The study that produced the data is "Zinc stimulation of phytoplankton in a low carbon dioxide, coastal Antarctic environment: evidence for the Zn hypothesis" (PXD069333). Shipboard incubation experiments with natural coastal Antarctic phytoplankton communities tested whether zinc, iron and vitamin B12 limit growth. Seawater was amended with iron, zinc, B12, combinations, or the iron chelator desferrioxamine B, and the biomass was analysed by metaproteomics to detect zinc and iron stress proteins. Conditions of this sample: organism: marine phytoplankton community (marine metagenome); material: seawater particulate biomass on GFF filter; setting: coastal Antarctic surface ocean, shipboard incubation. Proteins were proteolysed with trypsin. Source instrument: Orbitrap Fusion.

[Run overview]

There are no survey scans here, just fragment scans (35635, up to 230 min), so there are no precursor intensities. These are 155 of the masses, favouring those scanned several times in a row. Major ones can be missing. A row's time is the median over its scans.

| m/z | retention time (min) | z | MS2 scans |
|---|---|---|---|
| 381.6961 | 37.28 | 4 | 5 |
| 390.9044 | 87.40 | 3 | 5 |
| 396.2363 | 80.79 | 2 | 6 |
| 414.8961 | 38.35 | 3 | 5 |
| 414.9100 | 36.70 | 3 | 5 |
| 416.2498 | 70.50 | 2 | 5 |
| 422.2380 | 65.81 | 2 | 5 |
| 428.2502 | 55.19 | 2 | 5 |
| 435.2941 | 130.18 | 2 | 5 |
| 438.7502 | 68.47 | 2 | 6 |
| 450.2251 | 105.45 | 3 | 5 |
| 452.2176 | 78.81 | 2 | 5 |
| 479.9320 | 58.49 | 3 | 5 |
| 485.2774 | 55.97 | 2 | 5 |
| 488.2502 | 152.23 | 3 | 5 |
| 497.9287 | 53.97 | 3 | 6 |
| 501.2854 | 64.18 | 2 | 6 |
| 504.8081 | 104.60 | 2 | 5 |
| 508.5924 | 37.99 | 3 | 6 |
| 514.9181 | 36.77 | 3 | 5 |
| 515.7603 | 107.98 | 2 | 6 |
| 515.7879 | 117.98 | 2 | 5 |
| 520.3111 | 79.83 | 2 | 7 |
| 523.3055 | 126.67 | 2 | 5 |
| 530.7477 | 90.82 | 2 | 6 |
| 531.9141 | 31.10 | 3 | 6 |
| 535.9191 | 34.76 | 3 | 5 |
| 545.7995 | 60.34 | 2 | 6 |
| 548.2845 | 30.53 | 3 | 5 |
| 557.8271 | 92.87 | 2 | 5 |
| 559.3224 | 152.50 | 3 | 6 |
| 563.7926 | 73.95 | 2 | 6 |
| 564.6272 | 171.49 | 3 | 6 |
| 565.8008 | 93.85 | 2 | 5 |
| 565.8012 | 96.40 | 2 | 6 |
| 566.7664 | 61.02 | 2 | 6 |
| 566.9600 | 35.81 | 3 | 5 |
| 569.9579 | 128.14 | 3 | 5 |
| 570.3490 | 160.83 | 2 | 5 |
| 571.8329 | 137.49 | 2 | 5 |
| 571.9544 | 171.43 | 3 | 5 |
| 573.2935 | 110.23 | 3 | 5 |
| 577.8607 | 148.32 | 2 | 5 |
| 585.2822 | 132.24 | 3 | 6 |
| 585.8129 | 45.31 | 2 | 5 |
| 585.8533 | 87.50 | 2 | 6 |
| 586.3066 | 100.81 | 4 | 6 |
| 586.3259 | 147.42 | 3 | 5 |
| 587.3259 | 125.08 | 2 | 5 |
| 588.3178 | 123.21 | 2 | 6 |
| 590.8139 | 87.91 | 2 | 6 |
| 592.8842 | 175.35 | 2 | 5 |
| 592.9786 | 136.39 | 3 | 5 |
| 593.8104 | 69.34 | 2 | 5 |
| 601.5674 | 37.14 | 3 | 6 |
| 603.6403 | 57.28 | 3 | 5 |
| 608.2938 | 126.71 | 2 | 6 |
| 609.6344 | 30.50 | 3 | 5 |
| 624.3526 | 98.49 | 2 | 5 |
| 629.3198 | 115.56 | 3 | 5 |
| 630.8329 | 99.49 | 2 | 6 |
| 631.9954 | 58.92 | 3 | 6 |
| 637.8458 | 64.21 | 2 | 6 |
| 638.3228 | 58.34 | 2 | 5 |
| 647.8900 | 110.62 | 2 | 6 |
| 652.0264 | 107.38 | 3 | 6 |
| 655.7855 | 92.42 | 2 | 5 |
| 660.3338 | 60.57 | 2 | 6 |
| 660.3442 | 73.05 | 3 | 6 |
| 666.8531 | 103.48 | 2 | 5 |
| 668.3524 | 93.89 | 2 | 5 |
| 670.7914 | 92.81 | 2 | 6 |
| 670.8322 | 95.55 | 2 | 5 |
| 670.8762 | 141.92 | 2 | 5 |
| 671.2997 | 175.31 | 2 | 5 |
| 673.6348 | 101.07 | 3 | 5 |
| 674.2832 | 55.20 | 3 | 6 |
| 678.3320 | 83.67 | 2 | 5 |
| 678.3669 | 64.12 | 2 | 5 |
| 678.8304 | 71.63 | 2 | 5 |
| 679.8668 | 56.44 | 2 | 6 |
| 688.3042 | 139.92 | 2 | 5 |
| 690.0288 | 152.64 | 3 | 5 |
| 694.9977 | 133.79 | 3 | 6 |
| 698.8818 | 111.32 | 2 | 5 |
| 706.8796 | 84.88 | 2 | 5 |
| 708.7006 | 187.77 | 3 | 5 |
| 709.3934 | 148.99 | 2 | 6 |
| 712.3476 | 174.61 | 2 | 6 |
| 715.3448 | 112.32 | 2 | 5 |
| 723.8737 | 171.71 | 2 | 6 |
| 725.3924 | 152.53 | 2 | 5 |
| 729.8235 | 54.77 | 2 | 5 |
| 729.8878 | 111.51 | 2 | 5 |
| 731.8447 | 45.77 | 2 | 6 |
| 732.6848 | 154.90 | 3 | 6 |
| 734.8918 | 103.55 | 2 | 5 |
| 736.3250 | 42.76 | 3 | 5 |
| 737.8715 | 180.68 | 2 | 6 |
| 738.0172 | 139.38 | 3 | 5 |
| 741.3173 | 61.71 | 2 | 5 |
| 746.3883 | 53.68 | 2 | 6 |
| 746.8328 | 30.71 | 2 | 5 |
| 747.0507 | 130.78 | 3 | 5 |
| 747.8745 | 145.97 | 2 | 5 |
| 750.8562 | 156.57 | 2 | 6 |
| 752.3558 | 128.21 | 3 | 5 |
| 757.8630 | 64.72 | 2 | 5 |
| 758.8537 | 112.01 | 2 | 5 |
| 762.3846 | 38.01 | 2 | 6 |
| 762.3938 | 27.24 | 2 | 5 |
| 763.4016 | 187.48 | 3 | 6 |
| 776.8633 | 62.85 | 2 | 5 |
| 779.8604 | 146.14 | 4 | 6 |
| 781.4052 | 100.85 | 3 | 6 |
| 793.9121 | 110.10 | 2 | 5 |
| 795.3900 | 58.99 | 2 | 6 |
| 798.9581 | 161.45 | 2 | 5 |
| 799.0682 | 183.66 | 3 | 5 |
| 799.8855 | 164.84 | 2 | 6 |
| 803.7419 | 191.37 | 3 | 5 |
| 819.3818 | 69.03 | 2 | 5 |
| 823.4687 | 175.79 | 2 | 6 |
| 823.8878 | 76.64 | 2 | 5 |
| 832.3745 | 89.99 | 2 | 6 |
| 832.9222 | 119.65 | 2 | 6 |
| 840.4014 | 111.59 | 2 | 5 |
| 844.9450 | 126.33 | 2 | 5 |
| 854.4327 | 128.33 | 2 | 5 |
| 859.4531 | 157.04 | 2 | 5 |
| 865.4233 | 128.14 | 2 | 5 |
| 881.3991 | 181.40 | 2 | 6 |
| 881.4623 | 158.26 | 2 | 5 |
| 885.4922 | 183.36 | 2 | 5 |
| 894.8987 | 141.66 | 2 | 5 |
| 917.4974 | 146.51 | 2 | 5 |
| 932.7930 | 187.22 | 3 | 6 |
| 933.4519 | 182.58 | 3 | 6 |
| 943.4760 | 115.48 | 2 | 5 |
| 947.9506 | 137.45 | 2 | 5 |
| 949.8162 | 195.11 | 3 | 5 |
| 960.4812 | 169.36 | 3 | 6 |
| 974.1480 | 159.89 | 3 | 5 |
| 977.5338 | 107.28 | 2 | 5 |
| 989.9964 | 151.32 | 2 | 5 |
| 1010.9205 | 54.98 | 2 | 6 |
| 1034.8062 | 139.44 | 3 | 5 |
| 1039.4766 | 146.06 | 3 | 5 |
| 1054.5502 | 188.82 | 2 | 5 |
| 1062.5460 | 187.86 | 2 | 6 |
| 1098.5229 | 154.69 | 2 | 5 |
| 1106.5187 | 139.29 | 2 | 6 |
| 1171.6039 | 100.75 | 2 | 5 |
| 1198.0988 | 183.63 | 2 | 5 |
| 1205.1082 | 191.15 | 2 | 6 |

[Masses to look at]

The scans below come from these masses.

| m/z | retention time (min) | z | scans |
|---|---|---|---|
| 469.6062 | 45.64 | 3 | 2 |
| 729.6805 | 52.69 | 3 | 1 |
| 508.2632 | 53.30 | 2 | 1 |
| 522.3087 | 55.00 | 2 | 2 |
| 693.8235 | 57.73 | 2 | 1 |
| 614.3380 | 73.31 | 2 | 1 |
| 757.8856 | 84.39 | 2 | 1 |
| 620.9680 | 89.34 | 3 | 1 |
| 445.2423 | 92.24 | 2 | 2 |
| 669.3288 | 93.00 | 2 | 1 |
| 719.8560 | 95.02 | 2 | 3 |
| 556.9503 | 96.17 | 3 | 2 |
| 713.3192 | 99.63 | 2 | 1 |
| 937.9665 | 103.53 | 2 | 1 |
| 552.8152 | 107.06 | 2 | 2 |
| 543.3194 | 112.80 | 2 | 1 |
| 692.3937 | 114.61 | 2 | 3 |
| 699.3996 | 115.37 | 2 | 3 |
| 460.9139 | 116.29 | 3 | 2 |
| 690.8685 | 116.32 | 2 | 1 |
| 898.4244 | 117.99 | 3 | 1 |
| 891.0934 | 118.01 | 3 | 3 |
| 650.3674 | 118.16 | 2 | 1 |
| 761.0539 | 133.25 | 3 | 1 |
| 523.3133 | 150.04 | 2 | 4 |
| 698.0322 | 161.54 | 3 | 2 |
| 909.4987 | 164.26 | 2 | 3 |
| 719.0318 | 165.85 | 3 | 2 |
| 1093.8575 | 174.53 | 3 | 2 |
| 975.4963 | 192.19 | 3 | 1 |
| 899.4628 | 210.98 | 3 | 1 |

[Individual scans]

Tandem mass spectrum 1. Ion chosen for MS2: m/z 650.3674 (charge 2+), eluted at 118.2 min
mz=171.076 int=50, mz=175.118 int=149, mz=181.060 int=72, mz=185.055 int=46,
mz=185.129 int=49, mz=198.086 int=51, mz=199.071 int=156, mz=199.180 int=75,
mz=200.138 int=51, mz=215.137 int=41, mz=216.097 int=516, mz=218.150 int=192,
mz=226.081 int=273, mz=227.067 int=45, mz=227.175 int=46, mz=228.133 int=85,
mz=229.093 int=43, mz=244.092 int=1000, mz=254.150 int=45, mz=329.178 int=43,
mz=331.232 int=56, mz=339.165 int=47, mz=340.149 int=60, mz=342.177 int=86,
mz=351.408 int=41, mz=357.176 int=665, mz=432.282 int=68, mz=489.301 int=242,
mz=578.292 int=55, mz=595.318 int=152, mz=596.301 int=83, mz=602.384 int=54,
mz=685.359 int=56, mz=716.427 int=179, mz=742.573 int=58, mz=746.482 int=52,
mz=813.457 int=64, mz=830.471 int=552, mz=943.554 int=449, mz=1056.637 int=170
Fragment assignments:
| m/z | ion |
|---|---|
| 218.150 | y2 +AK |
| 331.232 | y3 +I |
| 432.282 | y4 +T |
| 489.301 | y5 +G |
| 602.384 | y6 +L |
| 716.427 | y7 +N |
| 830.471 | y8 +N |
| 943.554 | y9 +I |
| 1056.637 | y10 +L |
| 244.092 | b2 +NE |
| 357.176 | b3 +L |
| 200.138 | y2-H2O |
| 226.081 | b2-H2O |
| 227.067 | b2-NH3 |
| 339.165 | b3-H2O |
| 340.149 | b3-NH3 |
| 216.097 | a2 |
| 329.178 | a3 |
| 185.129 | internal IA |
| 199.180 | internal LI-CO |
| 215.137 | internal TI |
| 227.175 | internal LI |
| 228.133 | internal IN |
| 229.093 | internal NN |
| 342.177 | internal INN |
Sequence: NELINNLGTIAK - high, 99%

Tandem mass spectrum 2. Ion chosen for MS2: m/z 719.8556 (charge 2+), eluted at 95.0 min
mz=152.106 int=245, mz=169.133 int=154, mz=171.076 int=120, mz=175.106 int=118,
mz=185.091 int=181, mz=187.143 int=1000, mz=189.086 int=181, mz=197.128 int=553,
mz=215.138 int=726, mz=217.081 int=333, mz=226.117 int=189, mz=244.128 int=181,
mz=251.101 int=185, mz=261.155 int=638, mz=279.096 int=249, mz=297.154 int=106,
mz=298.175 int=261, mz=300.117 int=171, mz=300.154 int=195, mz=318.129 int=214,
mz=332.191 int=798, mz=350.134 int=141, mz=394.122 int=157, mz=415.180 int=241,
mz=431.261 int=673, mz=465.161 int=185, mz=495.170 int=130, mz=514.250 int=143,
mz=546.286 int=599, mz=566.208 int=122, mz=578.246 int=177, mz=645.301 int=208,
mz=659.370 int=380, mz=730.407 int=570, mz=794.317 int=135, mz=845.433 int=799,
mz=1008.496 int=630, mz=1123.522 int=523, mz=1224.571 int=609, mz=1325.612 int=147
Fragment assignments:
| m/z | ion |
|---|---|
| 261.155 | y2 +NK |
| 332.191 | y3 +A |
| 431.261 | y4 +V |
| 546.286 | y5 +D |
| 659.370 | y6 +L |
| 730.407 | y7 +A |
| 845.433 | y8 +D |
| 1008.496 | y9 +Y |
| 1123.522 | y10 +D |
| 1224.571 | y11 +T |
| 1325.612 | y12 +T |
| 215.138 | b2 +LT |
| 244.128 | y2-NH3 |
| 197.128 | b2-H2O |
| 298.175 | b3-H2O |
| 187.143 | a2 |
| 189.086 | internal TD-CO |
| 217.081 | internal TD |
| 251.101 | internal DY-CO |
| 279.096 | internal DY |
| 300.117 | internal TTD-H2O |
| 300.154 | internal DAL |
| 318.129 | internal TTD |
| 350.134 | internal YDA |
| 394.122 | internal DYD |
| 415.180 | internal DALD |
| 465.161 | internal DYDA |
| 495.170 | internal TDYD |
Sequence: LTTDYDALDVANK - high, 99%

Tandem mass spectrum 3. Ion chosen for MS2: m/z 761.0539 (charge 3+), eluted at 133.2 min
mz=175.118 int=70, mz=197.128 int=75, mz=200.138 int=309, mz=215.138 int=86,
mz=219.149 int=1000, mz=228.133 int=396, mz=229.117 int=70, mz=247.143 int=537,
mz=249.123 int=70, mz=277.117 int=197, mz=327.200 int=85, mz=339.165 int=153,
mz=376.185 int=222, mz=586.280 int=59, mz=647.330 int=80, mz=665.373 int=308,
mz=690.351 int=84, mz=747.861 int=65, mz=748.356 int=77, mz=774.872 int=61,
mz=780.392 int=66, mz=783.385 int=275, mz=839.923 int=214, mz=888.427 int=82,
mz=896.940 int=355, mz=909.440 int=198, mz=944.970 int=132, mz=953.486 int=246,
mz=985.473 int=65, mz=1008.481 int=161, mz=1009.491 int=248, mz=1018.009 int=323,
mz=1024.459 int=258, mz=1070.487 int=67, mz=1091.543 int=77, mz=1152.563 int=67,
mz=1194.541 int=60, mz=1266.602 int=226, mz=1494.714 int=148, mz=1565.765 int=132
Fragment assignments:
| m/z | ion |
|---|---|
| 665.373 | y5 |
| 780.392 | y6 +D |
| 909.440 | y7 +E |
| 1024.459 | y8 +D |
| 1152.563 | y9 +K |
| 1266.602 | y10 +N |
| 690.351 | y11(2+) +L |
| 1494.714 | y12 +D |
| 747.861 | y12(2+) |
| 1565.765 | y13 +A |
| 783.385 | y13(2+) |
| 839.923 | y14(2+) +L |
| 896.940 | y15(2+) +N |
| 953.486 | y16(2+) +L |
| 1018.009 | y17(2+) +E |
| 1091.543 | y18(2+) +F |
| 247.143 | b2 +VF |
| 376.185 | b3 +E |
| 774.872 | y13-NH3(2+) |
| 888.427 | y15-NH3(2+) |
| 944.970 | y16-NH3(2+) |
| 1009.491 | y17-NH3(2+) |
| 586.280 | b5-NH3 |
| 219.149 | a2 |
| 200.138 | internal LN-CO |
| 228.133 | internal LN |
| 229.117 | internal DL |
| 249.123 | internal FE-CO |
| 277.117 | internal FE |
| 748.356 | y12(2+) M+1 |
Sequence: VFELNLADLNKDEDQAYRK - high, 99%

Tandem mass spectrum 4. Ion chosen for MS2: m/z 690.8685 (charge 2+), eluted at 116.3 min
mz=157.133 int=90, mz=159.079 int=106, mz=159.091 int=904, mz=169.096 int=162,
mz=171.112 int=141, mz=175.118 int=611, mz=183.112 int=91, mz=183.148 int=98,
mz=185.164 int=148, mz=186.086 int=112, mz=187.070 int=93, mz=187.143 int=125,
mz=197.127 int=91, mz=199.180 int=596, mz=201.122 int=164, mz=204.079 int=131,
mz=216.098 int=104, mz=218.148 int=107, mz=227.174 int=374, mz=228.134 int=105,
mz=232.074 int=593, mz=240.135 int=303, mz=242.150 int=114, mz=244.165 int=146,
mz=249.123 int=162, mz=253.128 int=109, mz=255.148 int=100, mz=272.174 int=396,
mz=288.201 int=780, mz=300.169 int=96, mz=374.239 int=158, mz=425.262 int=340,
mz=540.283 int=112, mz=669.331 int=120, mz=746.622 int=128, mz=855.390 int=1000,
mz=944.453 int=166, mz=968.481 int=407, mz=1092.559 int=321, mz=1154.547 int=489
Fragment assignments:
| m/z | ion |
|---|---|
| 175.118 | y1 +R |
| 288.201 | y2 +L |
| 425.262 | y3 +H |
| 540.283 | y4 +D |
| 669.331 | y5 +E |
| 855.390 | y7 +GE |
| 968.481 | y8 +I |
| 1154.547 | y9 +W |
| 227.174 | b2 +II |
| 199.180 | a2 |
| 171.112 | internal IG |
| 187.070 | internal GE |
| 272.174 | internal IW-CO |
| 300.169 | internal IW |
| 159.091 | imm. W |
Sequence: IIWIGEEDHLR - high, 99%

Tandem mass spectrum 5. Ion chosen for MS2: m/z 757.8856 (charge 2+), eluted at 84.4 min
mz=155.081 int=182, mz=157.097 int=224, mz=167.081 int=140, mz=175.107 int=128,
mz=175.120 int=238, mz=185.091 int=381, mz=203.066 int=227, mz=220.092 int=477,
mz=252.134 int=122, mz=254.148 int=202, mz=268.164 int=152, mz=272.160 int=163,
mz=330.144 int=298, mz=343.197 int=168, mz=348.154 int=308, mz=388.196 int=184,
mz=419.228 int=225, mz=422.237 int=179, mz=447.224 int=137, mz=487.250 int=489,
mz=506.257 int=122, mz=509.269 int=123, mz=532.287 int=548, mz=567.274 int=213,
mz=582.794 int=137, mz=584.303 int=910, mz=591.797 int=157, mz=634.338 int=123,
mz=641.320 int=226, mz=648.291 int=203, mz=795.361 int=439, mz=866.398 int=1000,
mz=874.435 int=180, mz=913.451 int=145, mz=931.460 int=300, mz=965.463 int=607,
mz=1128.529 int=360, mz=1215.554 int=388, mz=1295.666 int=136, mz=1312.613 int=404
Fragment assignments: none
Sequence: no peptide assigned

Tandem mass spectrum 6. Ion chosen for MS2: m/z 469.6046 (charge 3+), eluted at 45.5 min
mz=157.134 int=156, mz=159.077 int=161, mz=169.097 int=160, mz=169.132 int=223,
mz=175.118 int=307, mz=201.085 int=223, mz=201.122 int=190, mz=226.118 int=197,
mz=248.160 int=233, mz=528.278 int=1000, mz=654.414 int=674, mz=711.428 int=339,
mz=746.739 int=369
Fragment assignments:
| m/z | ion |
|---|---|
| 248.160 | y2 +TK |
| 654.414 | y6 |
| 711.428 | y7 +G |
| 528.278 | b6 |
| 169.097 | b2-NH3 |
| 226.118 | internal PAG |
Sequence: KGAAAEPAGPPVITK - fairly high, 90%

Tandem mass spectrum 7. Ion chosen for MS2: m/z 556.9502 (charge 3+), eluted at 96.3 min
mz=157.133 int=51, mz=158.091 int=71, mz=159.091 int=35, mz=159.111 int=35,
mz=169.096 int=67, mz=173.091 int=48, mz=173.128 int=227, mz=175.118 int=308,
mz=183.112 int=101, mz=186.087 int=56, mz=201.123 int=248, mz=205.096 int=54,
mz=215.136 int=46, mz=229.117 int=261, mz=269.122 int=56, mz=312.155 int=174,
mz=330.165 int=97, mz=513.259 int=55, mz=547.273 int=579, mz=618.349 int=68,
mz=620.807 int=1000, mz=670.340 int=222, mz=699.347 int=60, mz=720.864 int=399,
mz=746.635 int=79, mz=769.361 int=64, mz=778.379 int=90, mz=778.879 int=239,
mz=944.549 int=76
Fragment assignments:
| m/z | ion |
|---|---|
| 175.118 | y1 +R |
| 620.807 | y11(2+) |
| 670.340 | y12(2+) +V |
| 720.864 | y13(2+) +T |
| 778.379 | y14(2+) +D |
| 229.117 | b2 +LD |
| 330.165 | b3 +T |
| 158.091 | y1-NH3 |
| 312.155 | b3-H2O |
| 201.123 | a2 |
| 205.096 | internal FG |
Sequence: LDTVFGTMTRPSSTR - fairly high, 90%

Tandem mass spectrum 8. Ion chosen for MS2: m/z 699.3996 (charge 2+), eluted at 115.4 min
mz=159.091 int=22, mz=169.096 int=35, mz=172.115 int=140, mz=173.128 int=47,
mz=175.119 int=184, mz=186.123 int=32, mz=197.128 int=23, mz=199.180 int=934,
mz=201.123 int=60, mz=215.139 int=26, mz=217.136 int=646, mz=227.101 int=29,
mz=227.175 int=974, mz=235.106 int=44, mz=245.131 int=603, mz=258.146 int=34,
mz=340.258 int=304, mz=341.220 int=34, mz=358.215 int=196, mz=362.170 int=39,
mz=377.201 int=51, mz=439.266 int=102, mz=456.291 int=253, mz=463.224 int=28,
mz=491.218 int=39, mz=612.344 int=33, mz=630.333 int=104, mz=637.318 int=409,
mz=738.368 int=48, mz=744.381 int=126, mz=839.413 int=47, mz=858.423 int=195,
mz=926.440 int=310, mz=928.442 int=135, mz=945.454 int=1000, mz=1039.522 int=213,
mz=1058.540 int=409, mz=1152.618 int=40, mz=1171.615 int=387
Fragment assignments:
| m/z | ion |
|---|---|
| 175.119 | y1 +R |
| 456.291 | y4 +PAL |
| 630.333 | y5 +C[Propionamide] |
| 744.381 | y6 +N |
| 858.423 | y7 +N |
| 945.454 | y8 +S |
| 1058.540 | y9 +I |
| 1171.615 | y10 +L |
| 227.175 | b2 +LI |
| 340.258 | b3 +L |
| 439.266 | y4-NH3 |
| 199.180 | a2 |
| 169.096 | internal PA |
| 173.128 | internal IS-CO |
| 201.123 | internal IS |
Sequence: LILISNNC[Propionamide]PALR - fairly high, 90%

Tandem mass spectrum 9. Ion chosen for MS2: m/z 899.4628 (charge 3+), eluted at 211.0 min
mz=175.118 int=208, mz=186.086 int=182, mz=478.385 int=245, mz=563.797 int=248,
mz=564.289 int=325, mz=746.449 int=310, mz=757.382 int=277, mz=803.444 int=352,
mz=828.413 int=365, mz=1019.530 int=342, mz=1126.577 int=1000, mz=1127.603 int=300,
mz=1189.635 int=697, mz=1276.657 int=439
Fragment assignments:
| m/z | ion |
|---|---|
| 803.444 | y7 |
| 1019.530 | y9 +TD |
| 1189.635 | y11 +GL |
| 1276.657 | y12 +S |
| 757.382 | b8 |
| 828.413 | b9 +A |
| 1126.577 | b12 +IQG |
| 186.086 | internal NA |
Sequence: LATQASNAAIQGFFSGLTDLTEAELK - fairly high, 90%

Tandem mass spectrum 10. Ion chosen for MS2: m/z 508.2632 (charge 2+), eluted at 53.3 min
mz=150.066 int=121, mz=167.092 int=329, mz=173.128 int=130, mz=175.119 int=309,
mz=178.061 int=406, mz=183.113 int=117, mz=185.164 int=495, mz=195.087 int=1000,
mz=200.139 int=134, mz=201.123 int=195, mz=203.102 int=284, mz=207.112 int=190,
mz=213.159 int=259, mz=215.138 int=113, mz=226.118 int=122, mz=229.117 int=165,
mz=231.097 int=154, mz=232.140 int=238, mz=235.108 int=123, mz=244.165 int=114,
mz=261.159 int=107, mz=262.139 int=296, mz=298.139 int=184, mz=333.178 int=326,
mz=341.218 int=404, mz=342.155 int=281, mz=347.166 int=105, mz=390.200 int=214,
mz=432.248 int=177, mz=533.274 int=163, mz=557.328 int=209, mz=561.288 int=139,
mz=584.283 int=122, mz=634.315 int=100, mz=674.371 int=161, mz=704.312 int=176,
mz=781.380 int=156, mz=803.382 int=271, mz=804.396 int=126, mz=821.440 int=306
Fragment assignments:
| m/z | ion |
|---|---|
| 262.139 | y2 +DK |
| 333.178 | y3 +A |
| 432.248 | y4 +V |
| 561.288 | y5 +E |
| 674.371 | y6 +L |
| 821.440 | y7 +F |
| 195.087 | b2 +GH |
| 342.155 | b3 +F |
| 584.283 | b5 +LE |
| 167.092 | a2 |
| 390.200 | internal FLE |
Sequence: GHFLEVADK - high, 99%

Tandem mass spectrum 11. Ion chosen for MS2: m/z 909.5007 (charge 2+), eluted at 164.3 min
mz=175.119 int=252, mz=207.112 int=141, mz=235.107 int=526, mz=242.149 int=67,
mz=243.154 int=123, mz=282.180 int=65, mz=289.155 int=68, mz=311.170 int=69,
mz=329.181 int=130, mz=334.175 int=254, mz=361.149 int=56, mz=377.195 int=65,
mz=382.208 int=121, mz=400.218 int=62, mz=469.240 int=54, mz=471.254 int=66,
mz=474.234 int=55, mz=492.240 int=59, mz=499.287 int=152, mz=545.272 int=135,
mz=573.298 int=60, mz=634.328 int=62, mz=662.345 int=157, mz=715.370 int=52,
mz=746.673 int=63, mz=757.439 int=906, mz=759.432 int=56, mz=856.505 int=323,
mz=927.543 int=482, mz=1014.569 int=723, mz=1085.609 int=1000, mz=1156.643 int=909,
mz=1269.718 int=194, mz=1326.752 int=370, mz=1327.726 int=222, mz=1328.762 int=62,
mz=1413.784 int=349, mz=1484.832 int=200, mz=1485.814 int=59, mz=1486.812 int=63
Fragment assignments:
| m/z | ion |
|---|---|
| 175.119 | y1 +R |
| 377.195 | y3 +MA |
| 757.439 | y7 |
| 856.505 | y8 +V |
| 927.543 | y9 +A |
| 1014.569 | y10 +S |
| 1085.609 | y11 +A |
| 1156.643 | y12 +A |
| 1326.752 | y14 +GL |
| 1413.784 | y15 +S |
| 1484.832 | y16 +A |
| 235.107 | b2 +YA |
| 334.175 | b3 +V |
| 492.240 | b5 +AS |
| 662.345 | b7 +GL |
| 474.234 | b5-H2O |
| 715.370 | b8-H2O |
| 207.112 | a2 |
| 242.149 | internal AVA |
| 282.180 | internal PAL |
| 329.181 | internal AVAS |
Sequence: YAVASGLAASAVPALVMAR - high, 99%

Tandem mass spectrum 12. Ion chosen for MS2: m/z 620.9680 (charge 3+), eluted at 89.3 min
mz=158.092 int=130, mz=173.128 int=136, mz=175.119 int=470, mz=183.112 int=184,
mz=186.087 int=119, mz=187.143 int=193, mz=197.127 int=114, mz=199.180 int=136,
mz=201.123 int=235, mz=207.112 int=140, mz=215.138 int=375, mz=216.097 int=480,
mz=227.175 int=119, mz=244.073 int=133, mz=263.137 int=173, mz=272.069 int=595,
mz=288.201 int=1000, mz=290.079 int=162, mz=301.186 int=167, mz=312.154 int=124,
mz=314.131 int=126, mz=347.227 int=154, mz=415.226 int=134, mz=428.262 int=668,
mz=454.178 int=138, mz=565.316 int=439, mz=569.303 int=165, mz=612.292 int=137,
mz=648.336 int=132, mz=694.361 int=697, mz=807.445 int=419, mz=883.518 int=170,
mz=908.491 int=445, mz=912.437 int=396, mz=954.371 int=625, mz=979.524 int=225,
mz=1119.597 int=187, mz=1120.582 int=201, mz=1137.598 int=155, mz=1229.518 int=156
Fragment assignments:
| m/z | ion |
|---|---|
| 175.119 | y1 +R |
| 428.262 | y4 +PGV |
| 565.316 | y5 +H |
| 694.361 | y6 +E |
| 807.445 | y7 +I |
| 908.491 | y8 +T |
| 979.524 | y9 +A |
| 1137.598 | y11 +GT |
| 569.303 | y11(2+) |
| 290.079 | b2 +EC[Carbamidomethyl] |
| 158.092 | y1-NH3 |
| 1119.597 | y11-H2O |
| 272.069 | b2-H2O |
| 173.128 | internal LS-CO |
| 183.112 | internal LS-H2O |
| 187.143 | internal TI-CO |
| 197.127 | internal TI-H2O |
| 201.123 | internal LS |
| 215.138 | internal TI |
Sequence: EC[Carbamidomethyl]LSAYGTATIEHPGVR - high, 99%

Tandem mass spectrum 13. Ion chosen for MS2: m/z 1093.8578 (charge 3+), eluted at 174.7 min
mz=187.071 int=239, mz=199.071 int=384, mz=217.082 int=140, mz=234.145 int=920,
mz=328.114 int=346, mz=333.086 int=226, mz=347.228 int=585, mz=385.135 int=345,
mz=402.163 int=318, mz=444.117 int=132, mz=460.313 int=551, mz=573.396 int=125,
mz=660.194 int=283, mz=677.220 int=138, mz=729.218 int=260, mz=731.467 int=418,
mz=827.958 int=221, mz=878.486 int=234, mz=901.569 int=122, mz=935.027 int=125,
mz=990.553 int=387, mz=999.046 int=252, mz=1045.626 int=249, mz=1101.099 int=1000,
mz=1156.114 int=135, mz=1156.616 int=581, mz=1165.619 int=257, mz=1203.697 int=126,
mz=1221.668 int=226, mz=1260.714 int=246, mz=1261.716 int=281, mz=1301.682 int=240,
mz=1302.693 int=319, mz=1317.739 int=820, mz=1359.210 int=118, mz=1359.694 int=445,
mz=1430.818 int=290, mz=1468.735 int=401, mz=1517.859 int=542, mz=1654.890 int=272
Fragment assignments:
| m/z | ion |
|---|---|
| 234.145 | y2 +SK |
| 347.228 | y3 +I |
| 460.313 | y4 +L |
| 573.396 | y5 +L |
| 731.467 | y7 +GT |
| 901.569 | y9 +GL |
| 1045.626 | y11 +GS |
| 1203.697 | y13 +GT |
| 1260.714 | y14 +G |
| 1317.739 | y15 +G |
| 1430.818 | y16 +I |
| 1517.859 | y17 +S |
| 827.958 | y18(2+) +H |
| 878.486 | y19(2+) +T |
| 187.071 | internal EG |
| 333.086 | internal GC[Carbamidomethyl]D |
| 1261.716 | y14 M+1 |
Sequence: ETEGC[Carbamidomethyl]DC[Carbamidomethyl]LQGFQVTHSIGGGTGSGLGTLLISK - fairly high, 90%

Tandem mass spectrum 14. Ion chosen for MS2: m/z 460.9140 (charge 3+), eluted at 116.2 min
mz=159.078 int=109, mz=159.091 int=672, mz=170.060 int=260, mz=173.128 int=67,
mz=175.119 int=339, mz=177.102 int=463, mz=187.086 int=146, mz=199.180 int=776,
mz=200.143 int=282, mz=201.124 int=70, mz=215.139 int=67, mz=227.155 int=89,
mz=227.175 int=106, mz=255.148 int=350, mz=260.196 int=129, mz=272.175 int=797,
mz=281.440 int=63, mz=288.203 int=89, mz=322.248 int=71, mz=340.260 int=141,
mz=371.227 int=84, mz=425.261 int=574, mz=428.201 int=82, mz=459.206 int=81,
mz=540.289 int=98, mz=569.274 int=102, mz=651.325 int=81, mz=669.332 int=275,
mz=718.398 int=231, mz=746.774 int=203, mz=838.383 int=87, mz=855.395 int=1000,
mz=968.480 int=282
The same neutral mass as scan 4, in a different charge state and at about the same time. The peaks in common include scan 4's b2, y1, y2, y3, y4, y5, y7 and y8.
Fragment assignments:
| m/z | ion |
|---|---|
| 175.119 | y1 +R |
| 288.203 | y2 +L |
| 425.261 | y3 +H |
| 540.289 | y4 +D |
| 669.332 | y5 +E |
| 855.395 | y7 +GE |
| 428.201 | y7(2+) |
| 968.480 | y8 +I |
| 227.175 | b2 +II |
| 651.325 | y5-H2O |
| 569.274 | y9-NH3(2+) |
| 199.180 | a2 |
| 159.091 | imm. W |
Sequence: IIWIGEEDHLR - high, 99%

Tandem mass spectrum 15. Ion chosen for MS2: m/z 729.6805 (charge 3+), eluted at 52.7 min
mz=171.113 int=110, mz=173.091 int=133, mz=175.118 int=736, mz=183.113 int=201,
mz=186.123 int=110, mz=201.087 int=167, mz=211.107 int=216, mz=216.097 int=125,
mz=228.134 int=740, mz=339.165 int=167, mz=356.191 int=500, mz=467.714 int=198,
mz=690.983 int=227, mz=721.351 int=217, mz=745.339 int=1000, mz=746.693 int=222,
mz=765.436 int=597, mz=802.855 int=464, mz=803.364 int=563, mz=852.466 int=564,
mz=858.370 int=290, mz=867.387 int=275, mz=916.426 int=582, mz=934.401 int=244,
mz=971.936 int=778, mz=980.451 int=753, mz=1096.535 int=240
Fragment assignments:
| m/z | ion |
|---|---|
| 175.118 | y1 +R |
| 467.714 | y7(2+) |
| 745.339 | y13(2+) |
| 802.855 | y14(2+) +D |
| 916.426 | y16(2+) +VQ |
| 980.451 | y17(2+) +Q |
| 228.134 | b2 +VQ |
| 356.191 | b3 +Q |
| 858.370 | y15-NH3(2+) |
| 971.936 | y17-NH3(2+) |
| 211.107 | b2-NH3 |
| 339.165 | b3-NH3 |
| 171.113 | internal GL |
| 803.364 | y14(2+) M+1 |
Sequence: VQQVQDAQAGLDEDRETER - fairly high, 90%

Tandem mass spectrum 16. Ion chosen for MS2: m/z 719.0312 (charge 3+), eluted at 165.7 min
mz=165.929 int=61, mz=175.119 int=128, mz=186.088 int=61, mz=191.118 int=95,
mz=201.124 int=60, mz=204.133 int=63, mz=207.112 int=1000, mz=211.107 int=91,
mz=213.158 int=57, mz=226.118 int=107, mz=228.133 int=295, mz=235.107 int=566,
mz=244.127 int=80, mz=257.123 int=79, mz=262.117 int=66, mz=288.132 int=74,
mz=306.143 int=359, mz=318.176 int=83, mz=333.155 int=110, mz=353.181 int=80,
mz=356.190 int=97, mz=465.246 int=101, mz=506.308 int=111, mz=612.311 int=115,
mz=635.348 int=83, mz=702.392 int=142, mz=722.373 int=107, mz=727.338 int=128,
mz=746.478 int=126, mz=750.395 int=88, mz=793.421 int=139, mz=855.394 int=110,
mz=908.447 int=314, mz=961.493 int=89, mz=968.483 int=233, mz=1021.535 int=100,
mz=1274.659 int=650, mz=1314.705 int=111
Fragment assignments:
| m/z | ion |
|---|---|
| 175.119 | y1 +R |
| 506.308 | y4 +AIF |
| 635.348 | y5 +E |
| 318.176 | y5(2+) |
| 722.373 | y6 +S |
| 793.421 | y7 +A |
| 908.447 | y8 +D |
| 1021.535 | y9 +L |
| 1274.659 | y12 +PGV |
| 235.107 | b2 +SF |
| 306.143 | b3 +A |
| 353.181 | y6-NH3(2+) |
| 750.395 | y14-H2O(2+) |
| 288.132 | b3-H2O |
| 207.112 | a2 |
| 186.088 | internal NA |
| 213.158 | internal VL |
| 244.127 | internal DK |
| 262.117 | internal FN |
| 333.155 | internal AFN |
Sequence: SFAFNADKPGVLDASEAIFR - high, 99%
Looks chimeric with: VQQLLQDFFNGK, 2+, precursor 718.88. Ions: y2 204.133, b2 228.133, b3 356.190, y4 465.246, y5 612.311, y6 727.338, y7 855.394, y8 968.483

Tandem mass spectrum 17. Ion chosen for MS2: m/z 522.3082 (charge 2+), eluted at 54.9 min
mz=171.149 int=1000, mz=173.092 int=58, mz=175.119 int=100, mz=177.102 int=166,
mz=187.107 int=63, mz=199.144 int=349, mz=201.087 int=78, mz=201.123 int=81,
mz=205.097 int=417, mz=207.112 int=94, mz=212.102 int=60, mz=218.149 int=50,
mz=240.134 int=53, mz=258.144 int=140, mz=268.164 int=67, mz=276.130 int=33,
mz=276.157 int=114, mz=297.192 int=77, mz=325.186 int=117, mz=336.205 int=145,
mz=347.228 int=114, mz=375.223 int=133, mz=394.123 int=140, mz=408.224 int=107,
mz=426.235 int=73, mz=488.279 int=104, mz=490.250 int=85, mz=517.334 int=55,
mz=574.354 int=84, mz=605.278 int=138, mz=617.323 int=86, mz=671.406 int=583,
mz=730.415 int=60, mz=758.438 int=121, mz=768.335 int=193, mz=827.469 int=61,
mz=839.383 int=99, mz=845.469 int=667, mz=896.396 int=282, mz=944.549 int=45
Fragment assignments:
| m/z | ion |
|---|---|
| 347.228 | y3 +TVK |
| 517.334 | y5 +GL |
| 574.354 | y6 +G |
| 671.406 | y7 +P |
| 336.205 | y7(2+) |
| 758.438 | y8 +S |
| 845.469 | y9 +S |
| 199.144 | b2 +VV |
| 268.164 | b3-H2O |
| 171.149 | a2 |
| 187.107 | internal VS |
| 201.123 | internal TV |
| 212.102 | internal PGG |
| 325.186 | internal PGGL |
| 426.235 | internal PGGLT |
Sequence: VVSSPGGLTVK - high, 99%
Looks chimeric with: FGAYDDVEK, 2+, precursor 522.24. Ions: b2 205.097, y3 375.223, y4 490.250, y5 605.278, y6 768.335, y8 896.396

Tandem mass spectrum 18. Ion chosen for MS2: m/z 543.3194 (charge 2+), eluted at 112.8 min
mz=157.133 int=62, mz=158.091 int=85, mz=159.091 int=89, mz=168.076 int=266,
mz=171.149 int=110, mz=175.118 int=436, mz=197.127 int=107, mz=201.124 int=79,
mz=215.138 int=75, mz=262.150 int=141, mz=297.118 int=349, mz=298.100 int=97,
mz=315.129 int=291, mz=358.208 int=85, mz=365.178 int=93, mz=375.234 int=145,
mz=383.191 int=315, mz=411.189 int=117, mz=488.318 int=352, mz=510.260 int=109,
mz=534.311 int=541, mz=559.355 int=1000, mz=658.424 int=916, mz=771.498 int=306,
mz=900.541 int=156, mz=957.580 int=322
Fragment assignments:
| m/z | ion |
|---|---|
| 175.118 | y1 +R |
| 262.150 | y2 +S |
| 375.234 | y3 +I |
| 488.318 | y4 +L |
| 559.355 | y5 +A |
| 658.424 | y6 +V |
| 771.498 | y7 +I |
| 900.541 | y8 +E |
| 957.580 | y9 +G |
| 315.129 | b3 +QGE |
| 358.208 | y3-NH3 |
| 168.076 | b2-H2O |
| 297.118 | b3-H2O |
| 298.100 | b3-NH3 |
| 411.189 | b4-NH3 |
| 510.260 | b5-NH3 |
| 158.091 | a2 |
| 534.311 | parent-H2O(2+) |
| 201.124 | internal IS |
Sequence: QGEIVALISR - high, 99%

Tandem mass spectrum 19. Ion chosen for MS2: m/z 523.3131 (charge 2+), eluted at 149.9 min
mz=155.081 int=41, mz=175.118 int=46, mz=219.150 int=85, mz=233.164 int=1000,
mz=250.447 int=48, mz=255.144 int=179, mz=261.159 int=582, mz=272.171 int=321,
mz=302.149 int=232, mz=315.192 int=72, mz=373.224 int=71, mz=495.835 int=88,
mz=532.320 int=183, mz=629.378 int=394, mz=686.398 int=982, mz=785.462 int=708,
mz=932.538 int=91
Fragment assignments:
| m/z | ion |
|---|---|
| 175.118 | y1 +R |
| 272.171 | y2 +P |
| 532.320 | y4 +FI |
| 629.378 | y5 +P |
| 315.192 | y5(2+) |
| 686.398 | y6 +G |
| 785.462 | y7 +V |
| 932.538 | y8 +F |
| 261.159 | b2 +LF |
| 255.144 | y2-NH3 |
| 233.164 | a2 |
| 155.081 | internal GP |
| 302.149 | internal GPF |
Sequence: LFVGPFIPR - high, 99%

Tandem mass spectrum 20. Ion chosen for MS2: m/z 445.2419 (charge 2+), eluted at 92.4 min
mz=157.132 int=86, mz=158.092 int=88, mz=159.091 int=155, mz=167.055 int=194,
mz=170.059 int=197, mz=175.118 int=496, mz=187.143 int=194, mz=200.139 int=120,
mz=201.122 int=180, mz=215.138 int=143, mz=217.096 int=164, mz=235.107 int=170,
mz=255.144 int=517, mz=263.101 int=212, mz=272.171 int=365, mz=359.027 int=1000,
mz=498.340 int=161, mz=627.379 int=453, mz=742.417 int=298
Fragment assignments:
| m/z | ion |
|---|---|
| 175.118 | y1 +R |
| 272.171 | y2 +P |
| 498.340 | y4 +LL |
| 627.379 | y5 +E |
| 263.101 | b2 +FD |
| 158.092 | y1-NH3 |
| 255.144 | y2-NH3 |
| 235.107 | a2 |
Sequence: FDELLPR - high, 98%

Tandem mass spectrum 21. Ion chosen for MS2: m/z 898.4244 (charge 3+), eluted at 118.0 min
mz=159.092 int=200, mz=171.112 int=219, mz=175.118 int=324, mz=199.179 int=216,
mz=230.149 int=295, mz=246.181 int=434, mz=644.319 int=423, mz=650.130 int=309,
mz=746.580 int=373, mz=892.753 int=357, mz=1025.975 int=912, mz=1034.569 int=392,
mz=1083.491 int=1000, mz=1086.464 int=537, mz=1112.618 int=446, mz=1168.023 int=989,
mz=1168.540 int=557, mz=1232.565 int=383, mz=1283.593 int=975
Fragment assignments: none
Sequence: no confident match

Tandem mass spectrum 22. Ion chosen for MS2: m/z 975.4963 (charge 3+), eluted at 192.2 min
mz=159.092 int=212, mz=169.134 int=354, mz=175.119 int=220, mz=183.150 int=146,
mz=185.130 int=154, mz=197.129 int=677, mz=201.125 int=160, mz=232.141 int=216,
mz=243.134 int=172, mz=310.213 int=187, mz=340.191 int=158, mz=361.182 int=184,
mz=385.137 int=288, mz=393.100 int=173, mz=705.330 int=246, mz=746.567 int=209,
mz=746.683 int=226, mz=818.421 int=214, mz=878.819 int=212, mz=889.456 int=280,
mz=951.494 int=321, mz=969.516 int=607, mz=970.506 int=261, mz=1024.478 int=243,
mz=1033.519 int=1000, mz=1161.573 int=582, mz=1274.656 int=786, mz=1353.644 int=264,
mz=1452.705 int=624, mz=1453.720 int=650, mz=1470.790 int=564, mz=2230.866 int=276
Fragment assignments:
| m/z | ion |
|---|---|
| 175.119 | y1 +R |
| 232.141 | y2 +G |
| 361.182 | y3 +E |
| 705.330 | y6 +C[Carbamidomethyl]AL |
| 818.421 | y7 +L |
| 889.456 | y8 +A |
| 1033.519 | y10 +GS |
| 1161.573 | y11 +Q |
| 1274.656 | y12 +L |
| 1470.790 | y14 +PV |
| 243.134 | b2 +EL |
| 969.516 | b8 |
| 1353.644 | b12 |
| 1452.705 | b13 +V |
| 1453.720 | y14-NH3 |
| 951.494 | b8-H2O |
| 169.134 | internal VP-CO |
| 185.130 | internal AL |
| 197.129 | internal VP |
| 201.125 | internal LS |
| 310.213 | internal PVL |
| 385.137 | internal PGDD |
Sequence: ELLSLHEFPGDDVPVLQGSALC[Carbamidomethyl]ALEGR isolated at M+2 - high, 99%

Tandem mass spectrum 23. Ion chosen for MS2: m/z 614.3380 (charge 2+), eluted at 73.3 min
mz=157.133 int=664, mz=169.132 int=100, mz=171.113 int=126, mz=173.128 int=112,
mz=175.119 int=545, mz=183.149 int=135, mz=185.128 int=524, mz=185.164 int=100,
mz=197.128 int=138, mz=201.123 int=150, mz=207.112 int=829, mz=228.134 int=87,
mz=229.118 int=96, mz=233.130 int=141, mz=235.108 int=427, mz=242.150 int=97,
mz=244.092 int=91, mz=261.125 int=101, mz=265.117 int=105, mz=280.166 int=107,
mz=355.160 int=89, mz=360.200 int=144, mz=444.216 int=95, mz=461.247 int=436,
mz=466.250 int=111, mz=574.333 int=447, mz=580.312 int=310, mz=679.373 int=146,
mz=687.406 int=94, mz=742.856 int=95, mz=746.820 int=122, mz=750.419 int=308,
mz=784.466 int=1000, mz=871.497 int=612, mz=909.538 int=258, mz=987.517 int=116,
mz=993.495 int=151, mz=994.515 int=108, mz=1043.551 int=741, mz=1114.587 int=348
Fragment assignments: none
Sequence: not identified

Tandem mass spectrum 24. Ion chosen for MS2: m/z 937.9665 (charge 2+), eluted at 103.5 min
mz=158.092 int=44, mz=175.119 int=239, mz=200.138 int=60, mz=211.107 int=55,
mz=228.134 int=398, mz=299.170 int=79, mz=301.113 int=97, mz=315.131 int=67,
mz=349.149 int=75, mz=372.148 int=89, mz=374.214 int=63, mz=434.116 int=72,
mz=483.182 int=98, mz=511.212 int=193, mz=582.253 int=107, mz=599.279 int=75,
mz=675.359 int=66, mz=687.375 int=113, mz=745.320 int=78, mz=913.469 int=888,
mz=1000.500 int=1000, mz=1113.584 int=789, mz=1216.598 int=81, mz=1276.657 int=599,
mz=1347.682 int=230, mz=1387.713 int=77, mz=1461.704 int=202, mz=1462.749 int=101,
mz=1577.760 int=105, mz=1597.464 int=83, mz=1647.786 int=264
Fragment assignments:
| m/z | ion |
|---|---|
| 175.119 | y1 +R |
| 374.214 | y3 +QA |
| 687.375 | y6 +LAE |
| 913.469 | y8 +PE |
| 1000.500 | y9 +S |
| 1113.584 | y10 +L |
| 1276.657 | y11 +Y |
| 1347.682 | y12 +A |
| 1647.786 | y15 +ADN |
| 228.134 | b2 +VQ |
| 299.170 | b3 +A |
| 599.279 | b6 +DNA |
| 158.092 | y1-NH3 |
| 211.107 | b2-NH3 |
| 511.212 | b5-NH3 |
| 582.253 | b6-NH3 |
| 745.320 | b7-NH3 |
| 200.138 | a2 |
| 301.113 | internal ADN |
| 315.131 | internal QAD |
| 349.149 | internal NAY |
| 372.148 | internal ADNA |
Sequence: VQADNAYLSPELAEQAR - high, 99%

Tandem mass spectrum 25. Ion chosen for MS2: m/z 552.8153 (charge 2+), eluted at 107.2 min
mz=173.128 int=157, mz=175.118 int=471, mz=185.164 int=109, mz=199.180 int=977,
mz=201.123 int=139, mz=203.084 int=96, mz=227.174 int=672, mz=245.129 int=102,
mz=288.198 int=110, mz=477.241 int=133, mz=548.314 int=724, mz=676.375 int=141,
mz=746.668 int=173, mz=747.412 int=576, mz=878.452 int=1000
Fragment assignments:
| m/z | ion |
|---|---|
| 175.118 | y1 +R |
| 288.198 | y2 +I |
| 548.314 | y4 +PY |
| 676.375 | y5 +Q |
| 747.412 | y6 +A |
| 878.452 | y7 +M |
| 227.174 | b2 +LL |
| 199.180 | a2 |
| 203.084 | internal MA |
| 245.129 | internal LM |
Sequence: LLMAQPYIR - high, 99%

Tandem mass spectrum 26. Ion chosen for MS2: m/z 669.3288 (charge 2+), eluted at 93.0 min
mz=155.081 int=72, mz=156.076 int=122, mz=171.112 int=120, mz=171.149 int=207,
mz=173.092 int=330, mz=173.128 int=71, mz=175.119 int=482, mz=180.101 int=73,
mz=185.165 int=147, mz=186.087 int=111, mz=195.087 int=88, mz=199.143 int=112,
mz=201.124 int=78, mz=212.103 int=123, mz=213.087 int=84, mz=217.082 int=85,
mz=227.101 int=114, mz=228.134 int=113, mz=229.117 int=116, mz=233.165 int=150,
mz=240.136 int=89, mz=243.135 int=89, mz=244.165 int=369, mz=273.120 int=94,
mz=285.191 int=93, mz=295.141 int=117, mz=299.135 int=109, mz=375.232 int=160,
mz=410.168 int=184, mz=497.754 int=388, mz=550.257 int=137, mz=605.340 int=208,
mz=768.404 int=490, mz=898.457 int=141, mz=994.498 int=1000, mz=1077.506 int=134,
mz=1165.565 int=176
Fragment assignments:
| m/z | ion |
|---|---|
| 175.119 | y1 +R |
| 375.232 | y3 +SI |
| 605.340 | y5 +MV |
| 768.404 | y6 +Y |
| 994.498 | y8 +PE |
| 497.754 | y8(2+) |
| 1165.565 | y10 +GN |
| 173.092 | b2 +AT |
| 155.081 | b2-H2O |
| 212.103 | b3-H2O |
| 173.128 | internal SI-CO |
| 201.124 | internal SI |
| 227.101 | internal PE |
| 273.120 | internal TGN |
Sequence: ATGNPEYMVSIR - high, 99%

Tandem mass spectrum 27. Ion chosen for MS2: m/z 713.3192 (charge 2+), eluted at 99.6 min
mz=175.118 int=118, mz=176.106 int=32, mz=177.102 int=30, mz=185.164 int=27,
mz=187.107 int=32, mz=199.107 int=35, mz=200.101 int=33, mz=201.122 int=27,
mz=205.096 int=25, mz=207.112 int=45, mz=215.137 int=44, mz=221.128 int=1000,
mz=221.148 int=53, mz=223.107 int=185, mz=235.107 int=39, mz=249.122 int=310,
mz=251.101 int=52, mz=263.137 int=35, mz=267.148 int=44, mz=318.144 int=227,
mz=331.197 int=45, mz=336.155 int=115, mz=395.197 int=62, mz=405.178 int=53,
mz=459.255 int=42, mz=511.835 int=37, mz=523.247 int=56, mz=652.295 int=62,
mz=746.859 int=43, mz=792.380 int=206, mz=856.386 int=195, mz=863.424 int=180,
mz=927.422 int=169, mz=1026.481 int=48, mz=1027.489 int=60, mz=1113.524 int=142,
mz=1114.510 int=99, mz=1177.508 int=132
Fragment assignments:
| m/z | ion |
|---|---|
| 395.197 | y3 +M[Oxidation]TK |
| 523.247 | y4 +Q |
| 652.295 | y5 +E |
| 856.386 | y7 +GF |
| 927.422 | y8 +A |
| 1177.508 | y10 +SY |
| 249.122 | b2 +TF |
| 336.155 | b3 +S |
| 331.197 | y3-CH4SO |
| 459.255 | y4-CH4SO |
| 863.424 | y8-CH4SO |
| 1026.481 | y9-CH4SO |
| 1113.524 | y10-CH4SO |
| 318.144 | b3-H2O |
| 221.128 | a2 |
| 177.102 | internal GF-CO |
| 205.096 | internal GF |
| 207.112 | internal FS-CO |
| 223.107 | internal SY-CO |
| 235.107 | internal FS |
| 251.101 | internal SY |
| 405.178 | internal FEQ |
| 1027.489 | y9-CH4SO M+1 |
Sequence: TFSYAGFEQM[Oxidation]TK - high, 99%

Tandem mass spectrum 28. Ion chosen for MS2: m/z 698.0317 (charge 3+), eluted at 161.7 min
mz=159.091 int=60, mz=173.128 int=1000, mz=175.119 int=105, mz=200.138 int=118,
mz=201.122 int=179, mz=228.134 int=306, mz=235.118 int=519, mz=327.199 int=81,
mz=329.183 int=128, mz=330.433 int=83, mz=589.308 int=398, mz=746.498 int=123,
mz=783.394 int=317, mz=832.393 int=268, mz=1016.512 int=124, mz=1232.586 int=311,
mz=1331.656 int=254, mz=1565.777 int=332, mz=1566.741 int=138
Fragment assignments:
| m/z | ion |
|---|---|
| 175.119 | y1 +R |
| 589.308 | y4 +WVE |
| 832.393 | y6 +QD |
| 1016.512 | y8 +AI |
| 1232.586 | y10 +TD |
| 1331.656 | y11 +V |
| 1565.777 | y13 +PH |
| 783.394 | y13(2+) |
| 201.122 | b2 +TV |
| 329.183 | b3 +Q |
| 173.128 | a2 |
| 200.138 | internal VQ-CO |
| 228.134 | internal VQ |
| 235.118 | internal PH |
| 327.199 | internal VQV |
| 159.091 | imm. W |
Sequence: TVQVVPHVTDAIQDWVER - high, 99%

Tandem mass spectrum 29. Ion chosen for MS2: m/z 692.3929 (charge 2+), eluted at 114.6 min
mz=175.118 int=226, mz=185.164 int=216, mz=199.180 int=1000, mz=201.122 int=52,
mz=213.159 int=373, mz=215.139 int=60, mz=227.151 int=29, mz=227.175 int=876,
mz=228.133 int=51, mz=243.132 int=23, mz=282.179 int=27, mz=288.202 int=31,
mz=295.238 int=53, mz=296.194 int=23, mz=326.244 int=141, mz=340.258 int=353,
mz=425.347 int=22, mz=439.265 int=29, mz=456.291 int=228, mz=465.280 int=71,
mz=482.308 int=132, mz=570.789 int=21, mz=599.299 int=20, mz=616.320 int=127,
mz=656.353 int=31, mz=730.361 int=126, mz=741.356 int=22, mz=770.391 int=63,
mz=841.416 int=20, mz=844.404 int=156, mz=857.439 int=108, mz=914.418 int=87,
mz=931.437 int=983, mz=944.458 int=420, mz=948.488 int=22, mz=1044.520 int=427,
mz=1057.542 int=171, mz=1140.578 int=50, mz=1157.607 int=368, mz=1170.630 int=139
Compared with scan 8, this peptide measures about 14.01 Da lighter. Shared peaks include that scan's b2, b3, y1 and y4. Shifted by that mass: scan 8's y5 to 616.320, y6 to 730.361, y7 to 844.404, y8 to 931.437, y9 to 1044.520.
Fragment assignments:
| m/z | ion |
|---|---|
| 175.118 | y1 +R |
| 288.202 | y2 +L |
| 456.291 | y4 +PA |
| 616.320 | y5 +C[Carbamidomethyl] |
| 730.361 | y6 +N |
| 844.404 | y7 +N |
| 931.437 | y8 +S |
| 1044.520 | y9 +I |
| 1157.607 | y10 +L |
| 227.175 | b2 +LI |
| 340.258 | b3 +L |
| 439.265 | y4-NH3 |
| 599.299 | y5-NH3 |
| 914.418 | y8-NH3 |
| 1140.578 | y10-NH3 |
| 570.789 | y10-NH3(2+) |
| 199.180 | a2 |
| 201.122 | internal IS |
| 282.179 | internal PAL |
Sequence: LILISNNC[Carbamidomethyl]PALR - high, 99%

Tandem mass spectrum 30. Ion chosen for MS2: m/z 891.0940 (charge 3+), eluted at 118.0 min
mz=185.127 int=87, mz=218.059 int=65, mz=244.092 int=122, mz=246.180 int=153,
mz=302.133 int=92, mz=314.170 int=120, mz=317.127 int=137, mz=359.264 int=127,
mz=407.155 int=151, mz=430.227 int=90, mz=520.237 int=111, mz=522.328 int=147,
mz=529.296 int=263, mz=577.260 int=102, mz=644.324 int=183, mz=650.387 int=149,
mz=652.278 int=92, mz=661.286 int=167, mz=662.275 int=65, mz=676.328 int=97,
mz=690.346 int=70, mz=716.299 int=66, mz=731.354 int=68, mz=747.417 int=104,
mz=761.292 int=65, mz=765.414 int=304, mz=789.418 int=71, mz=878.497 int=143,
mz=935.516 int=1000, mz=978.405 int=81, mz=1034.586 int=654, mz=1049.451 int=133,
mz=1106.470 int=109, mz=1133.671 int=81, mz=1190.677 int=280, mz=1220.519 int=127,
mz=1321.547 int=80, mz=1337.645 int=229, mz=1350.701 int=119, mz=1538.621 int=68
Fragment assignments:
| m/z | ion |
|---|---|
| 246.180 | y2 +VK |
| 359.264 | y3 +I |
| 522.328 | y4 +Y |
| 650.387 | y5 +Q |
| 765.414 | y6 +D |
| 878.497 | y7 +I |
| 935.516 | y8 +G |
| 1034.586 | y9 +V |
| 1190.677 | y11 +GV |
| 1350.701 | y12 +C[Carbamidomethyl] |
| 430.227 | b4 |
| 529.296 | b5 +V |
| 644.324 | b6 +D |
| 731.354 | b7 +S |
| 978.405 | b9 +C[Carbamidomethyl]S |
| 1049.451 | b10 +A |
| 1106.470 | b11 +G |
| 1220.519 | b12 +N |
| 661.286 | b13(2+) +T |
| 1538.621 | b15 +C[Carbamidomethyl]G |
| 652.278 | b13-H2O(2+) |
| 761.292 | b15-NH3(2+) |
| 218.059 | internal C[Carbamidomethyl]G |
| 244.092 | internal DQ |
| 302.133 | internal TEA |
| 317.127 | internal C[Carbamidomethyl]GV |
| 407.155 | internal DQY |
| 520.237 | internal IDQY |
Sequence: KTEAVDSC[Carbamidomethyl]SAGNTC[Carbamidomethyl]GVVGIDQYIVK - high, 99%

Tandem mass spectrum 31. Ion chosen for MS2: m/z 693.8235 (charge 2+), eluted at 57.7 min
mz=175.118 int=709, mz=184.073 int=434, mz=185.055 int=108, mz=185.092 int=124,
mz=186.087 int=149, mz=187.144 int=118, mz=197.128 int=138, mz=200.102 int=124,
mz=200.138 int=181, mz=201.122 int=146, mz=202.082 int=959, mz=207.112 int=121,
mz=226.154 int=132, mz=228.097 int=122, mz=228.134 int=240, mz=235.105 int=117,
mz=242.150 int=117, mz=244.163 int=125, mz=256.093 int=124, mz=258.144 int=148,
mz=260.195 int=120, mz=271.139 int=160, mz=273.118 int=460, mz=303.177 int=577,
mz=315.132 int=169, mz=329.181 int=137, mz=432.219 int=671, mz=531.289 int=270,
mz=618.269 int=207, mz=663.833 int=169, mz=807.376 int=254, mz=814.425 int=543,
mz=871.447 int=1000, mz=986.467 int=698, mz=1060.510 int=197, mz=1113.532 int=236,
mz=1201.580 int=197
Fragment assignments:
| m/z | ion |
|---|---|
| 175.118 | y1 +R |
| 303.177 | y2 +Q |
| 432.219 | y3 +E |
| 531.289 | y4 +V |
| 814.425 | y6 +PW |
| 871.447 | y7 +G |
| 986.467 | y8 +D |
| 202.082 | b2 +SN |
| 273.118 | b3 +A |
| 184.073 | b2-H2O |
| 185.055 | b2-NH3 |
| 256.093 | b3-NH3 |
| 186.087 | internal NA |
| 200.102 | internal AQ |
| 315.132 | internal AQD |
Sequence: SNAQDGPWVEQR - high, 99%

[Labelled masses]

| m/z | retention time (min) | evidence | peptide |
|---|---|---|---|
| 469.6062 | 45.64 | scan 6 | KGAAAEPAGPPVITK |
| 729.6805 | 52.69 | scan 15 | VQQVQDAQAGLDEDRETER |
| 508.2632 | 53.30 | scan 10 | GHFLEVADK |
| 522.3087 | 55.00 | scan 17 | VVSSPGGLTVK |
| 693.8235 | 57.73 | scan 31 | SNAQDGPWVEQR |
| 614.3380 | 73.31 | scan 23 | unknown |
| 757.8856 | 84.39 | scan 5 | unknown |
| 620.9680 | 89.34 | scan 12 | EC[Carbamidomethyl]LSAYGTATIEHPGVR |
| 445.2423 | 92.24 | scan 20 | FDELLPR |
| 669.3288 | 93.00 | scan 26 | ATGNPEYMVSIR |
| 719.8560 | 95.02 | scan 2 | LTTDYDALDVANK |
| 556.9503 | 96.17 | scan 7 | LDTVFGTMTRPSSTR |
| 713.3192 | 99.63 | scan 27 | TFSYAGFEQM[Oxidation]TK |
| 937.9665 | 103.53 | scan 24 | VQADNAYLSPELAEQAR |
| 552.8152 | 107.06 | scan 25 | LLMAQPYIR |
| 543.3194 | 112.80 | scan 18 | QGEIVALISR |
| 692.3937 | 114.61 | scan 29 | LILISNNC[Carbamidomethyl]PALR |
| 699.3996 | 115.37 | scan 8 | LILISNNC[Propionamide]PALR |
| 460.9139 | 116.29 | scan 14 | IIWIGEEDHLR |
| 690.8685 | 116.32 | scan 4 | IIWIGEEDHLR |
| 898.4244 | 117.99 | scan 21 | unknown |
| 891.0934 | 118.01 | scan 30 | KTEAVDSC[Carbamidomethyl]SAGNTC[Carbamidomethyl]GVVGIDQYIVK |
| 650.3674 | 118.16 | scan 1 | NELINNLGTIAK |
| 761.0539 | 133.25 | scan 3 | VFELNLADLNKDEDQAYRK |
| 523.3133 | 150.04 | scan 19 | LFVGPFIPR |
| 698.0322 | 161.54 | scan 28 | TVQVVPHVTDAIQDWVER |
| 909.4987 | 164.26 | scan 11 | YAVASGLAASAVPALVMAR |
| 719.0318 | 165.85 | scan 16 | SFAFNADKPGVLDASEAIFR |
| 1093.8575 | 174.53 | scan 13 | ETEGC[Carbamidomethyl]DC[Carbamidomethyl]LQGFQVTHSIGGGTGSGLGTLLISK |
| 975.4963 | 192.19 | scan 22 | ELLSLHEFPGDDVPVLQGSALC[Carbamidomethyl]ALEGR isolated at M+2 |
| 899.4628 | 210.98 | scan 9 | LATQASNAAIQGFFSGLTDLTEAELK |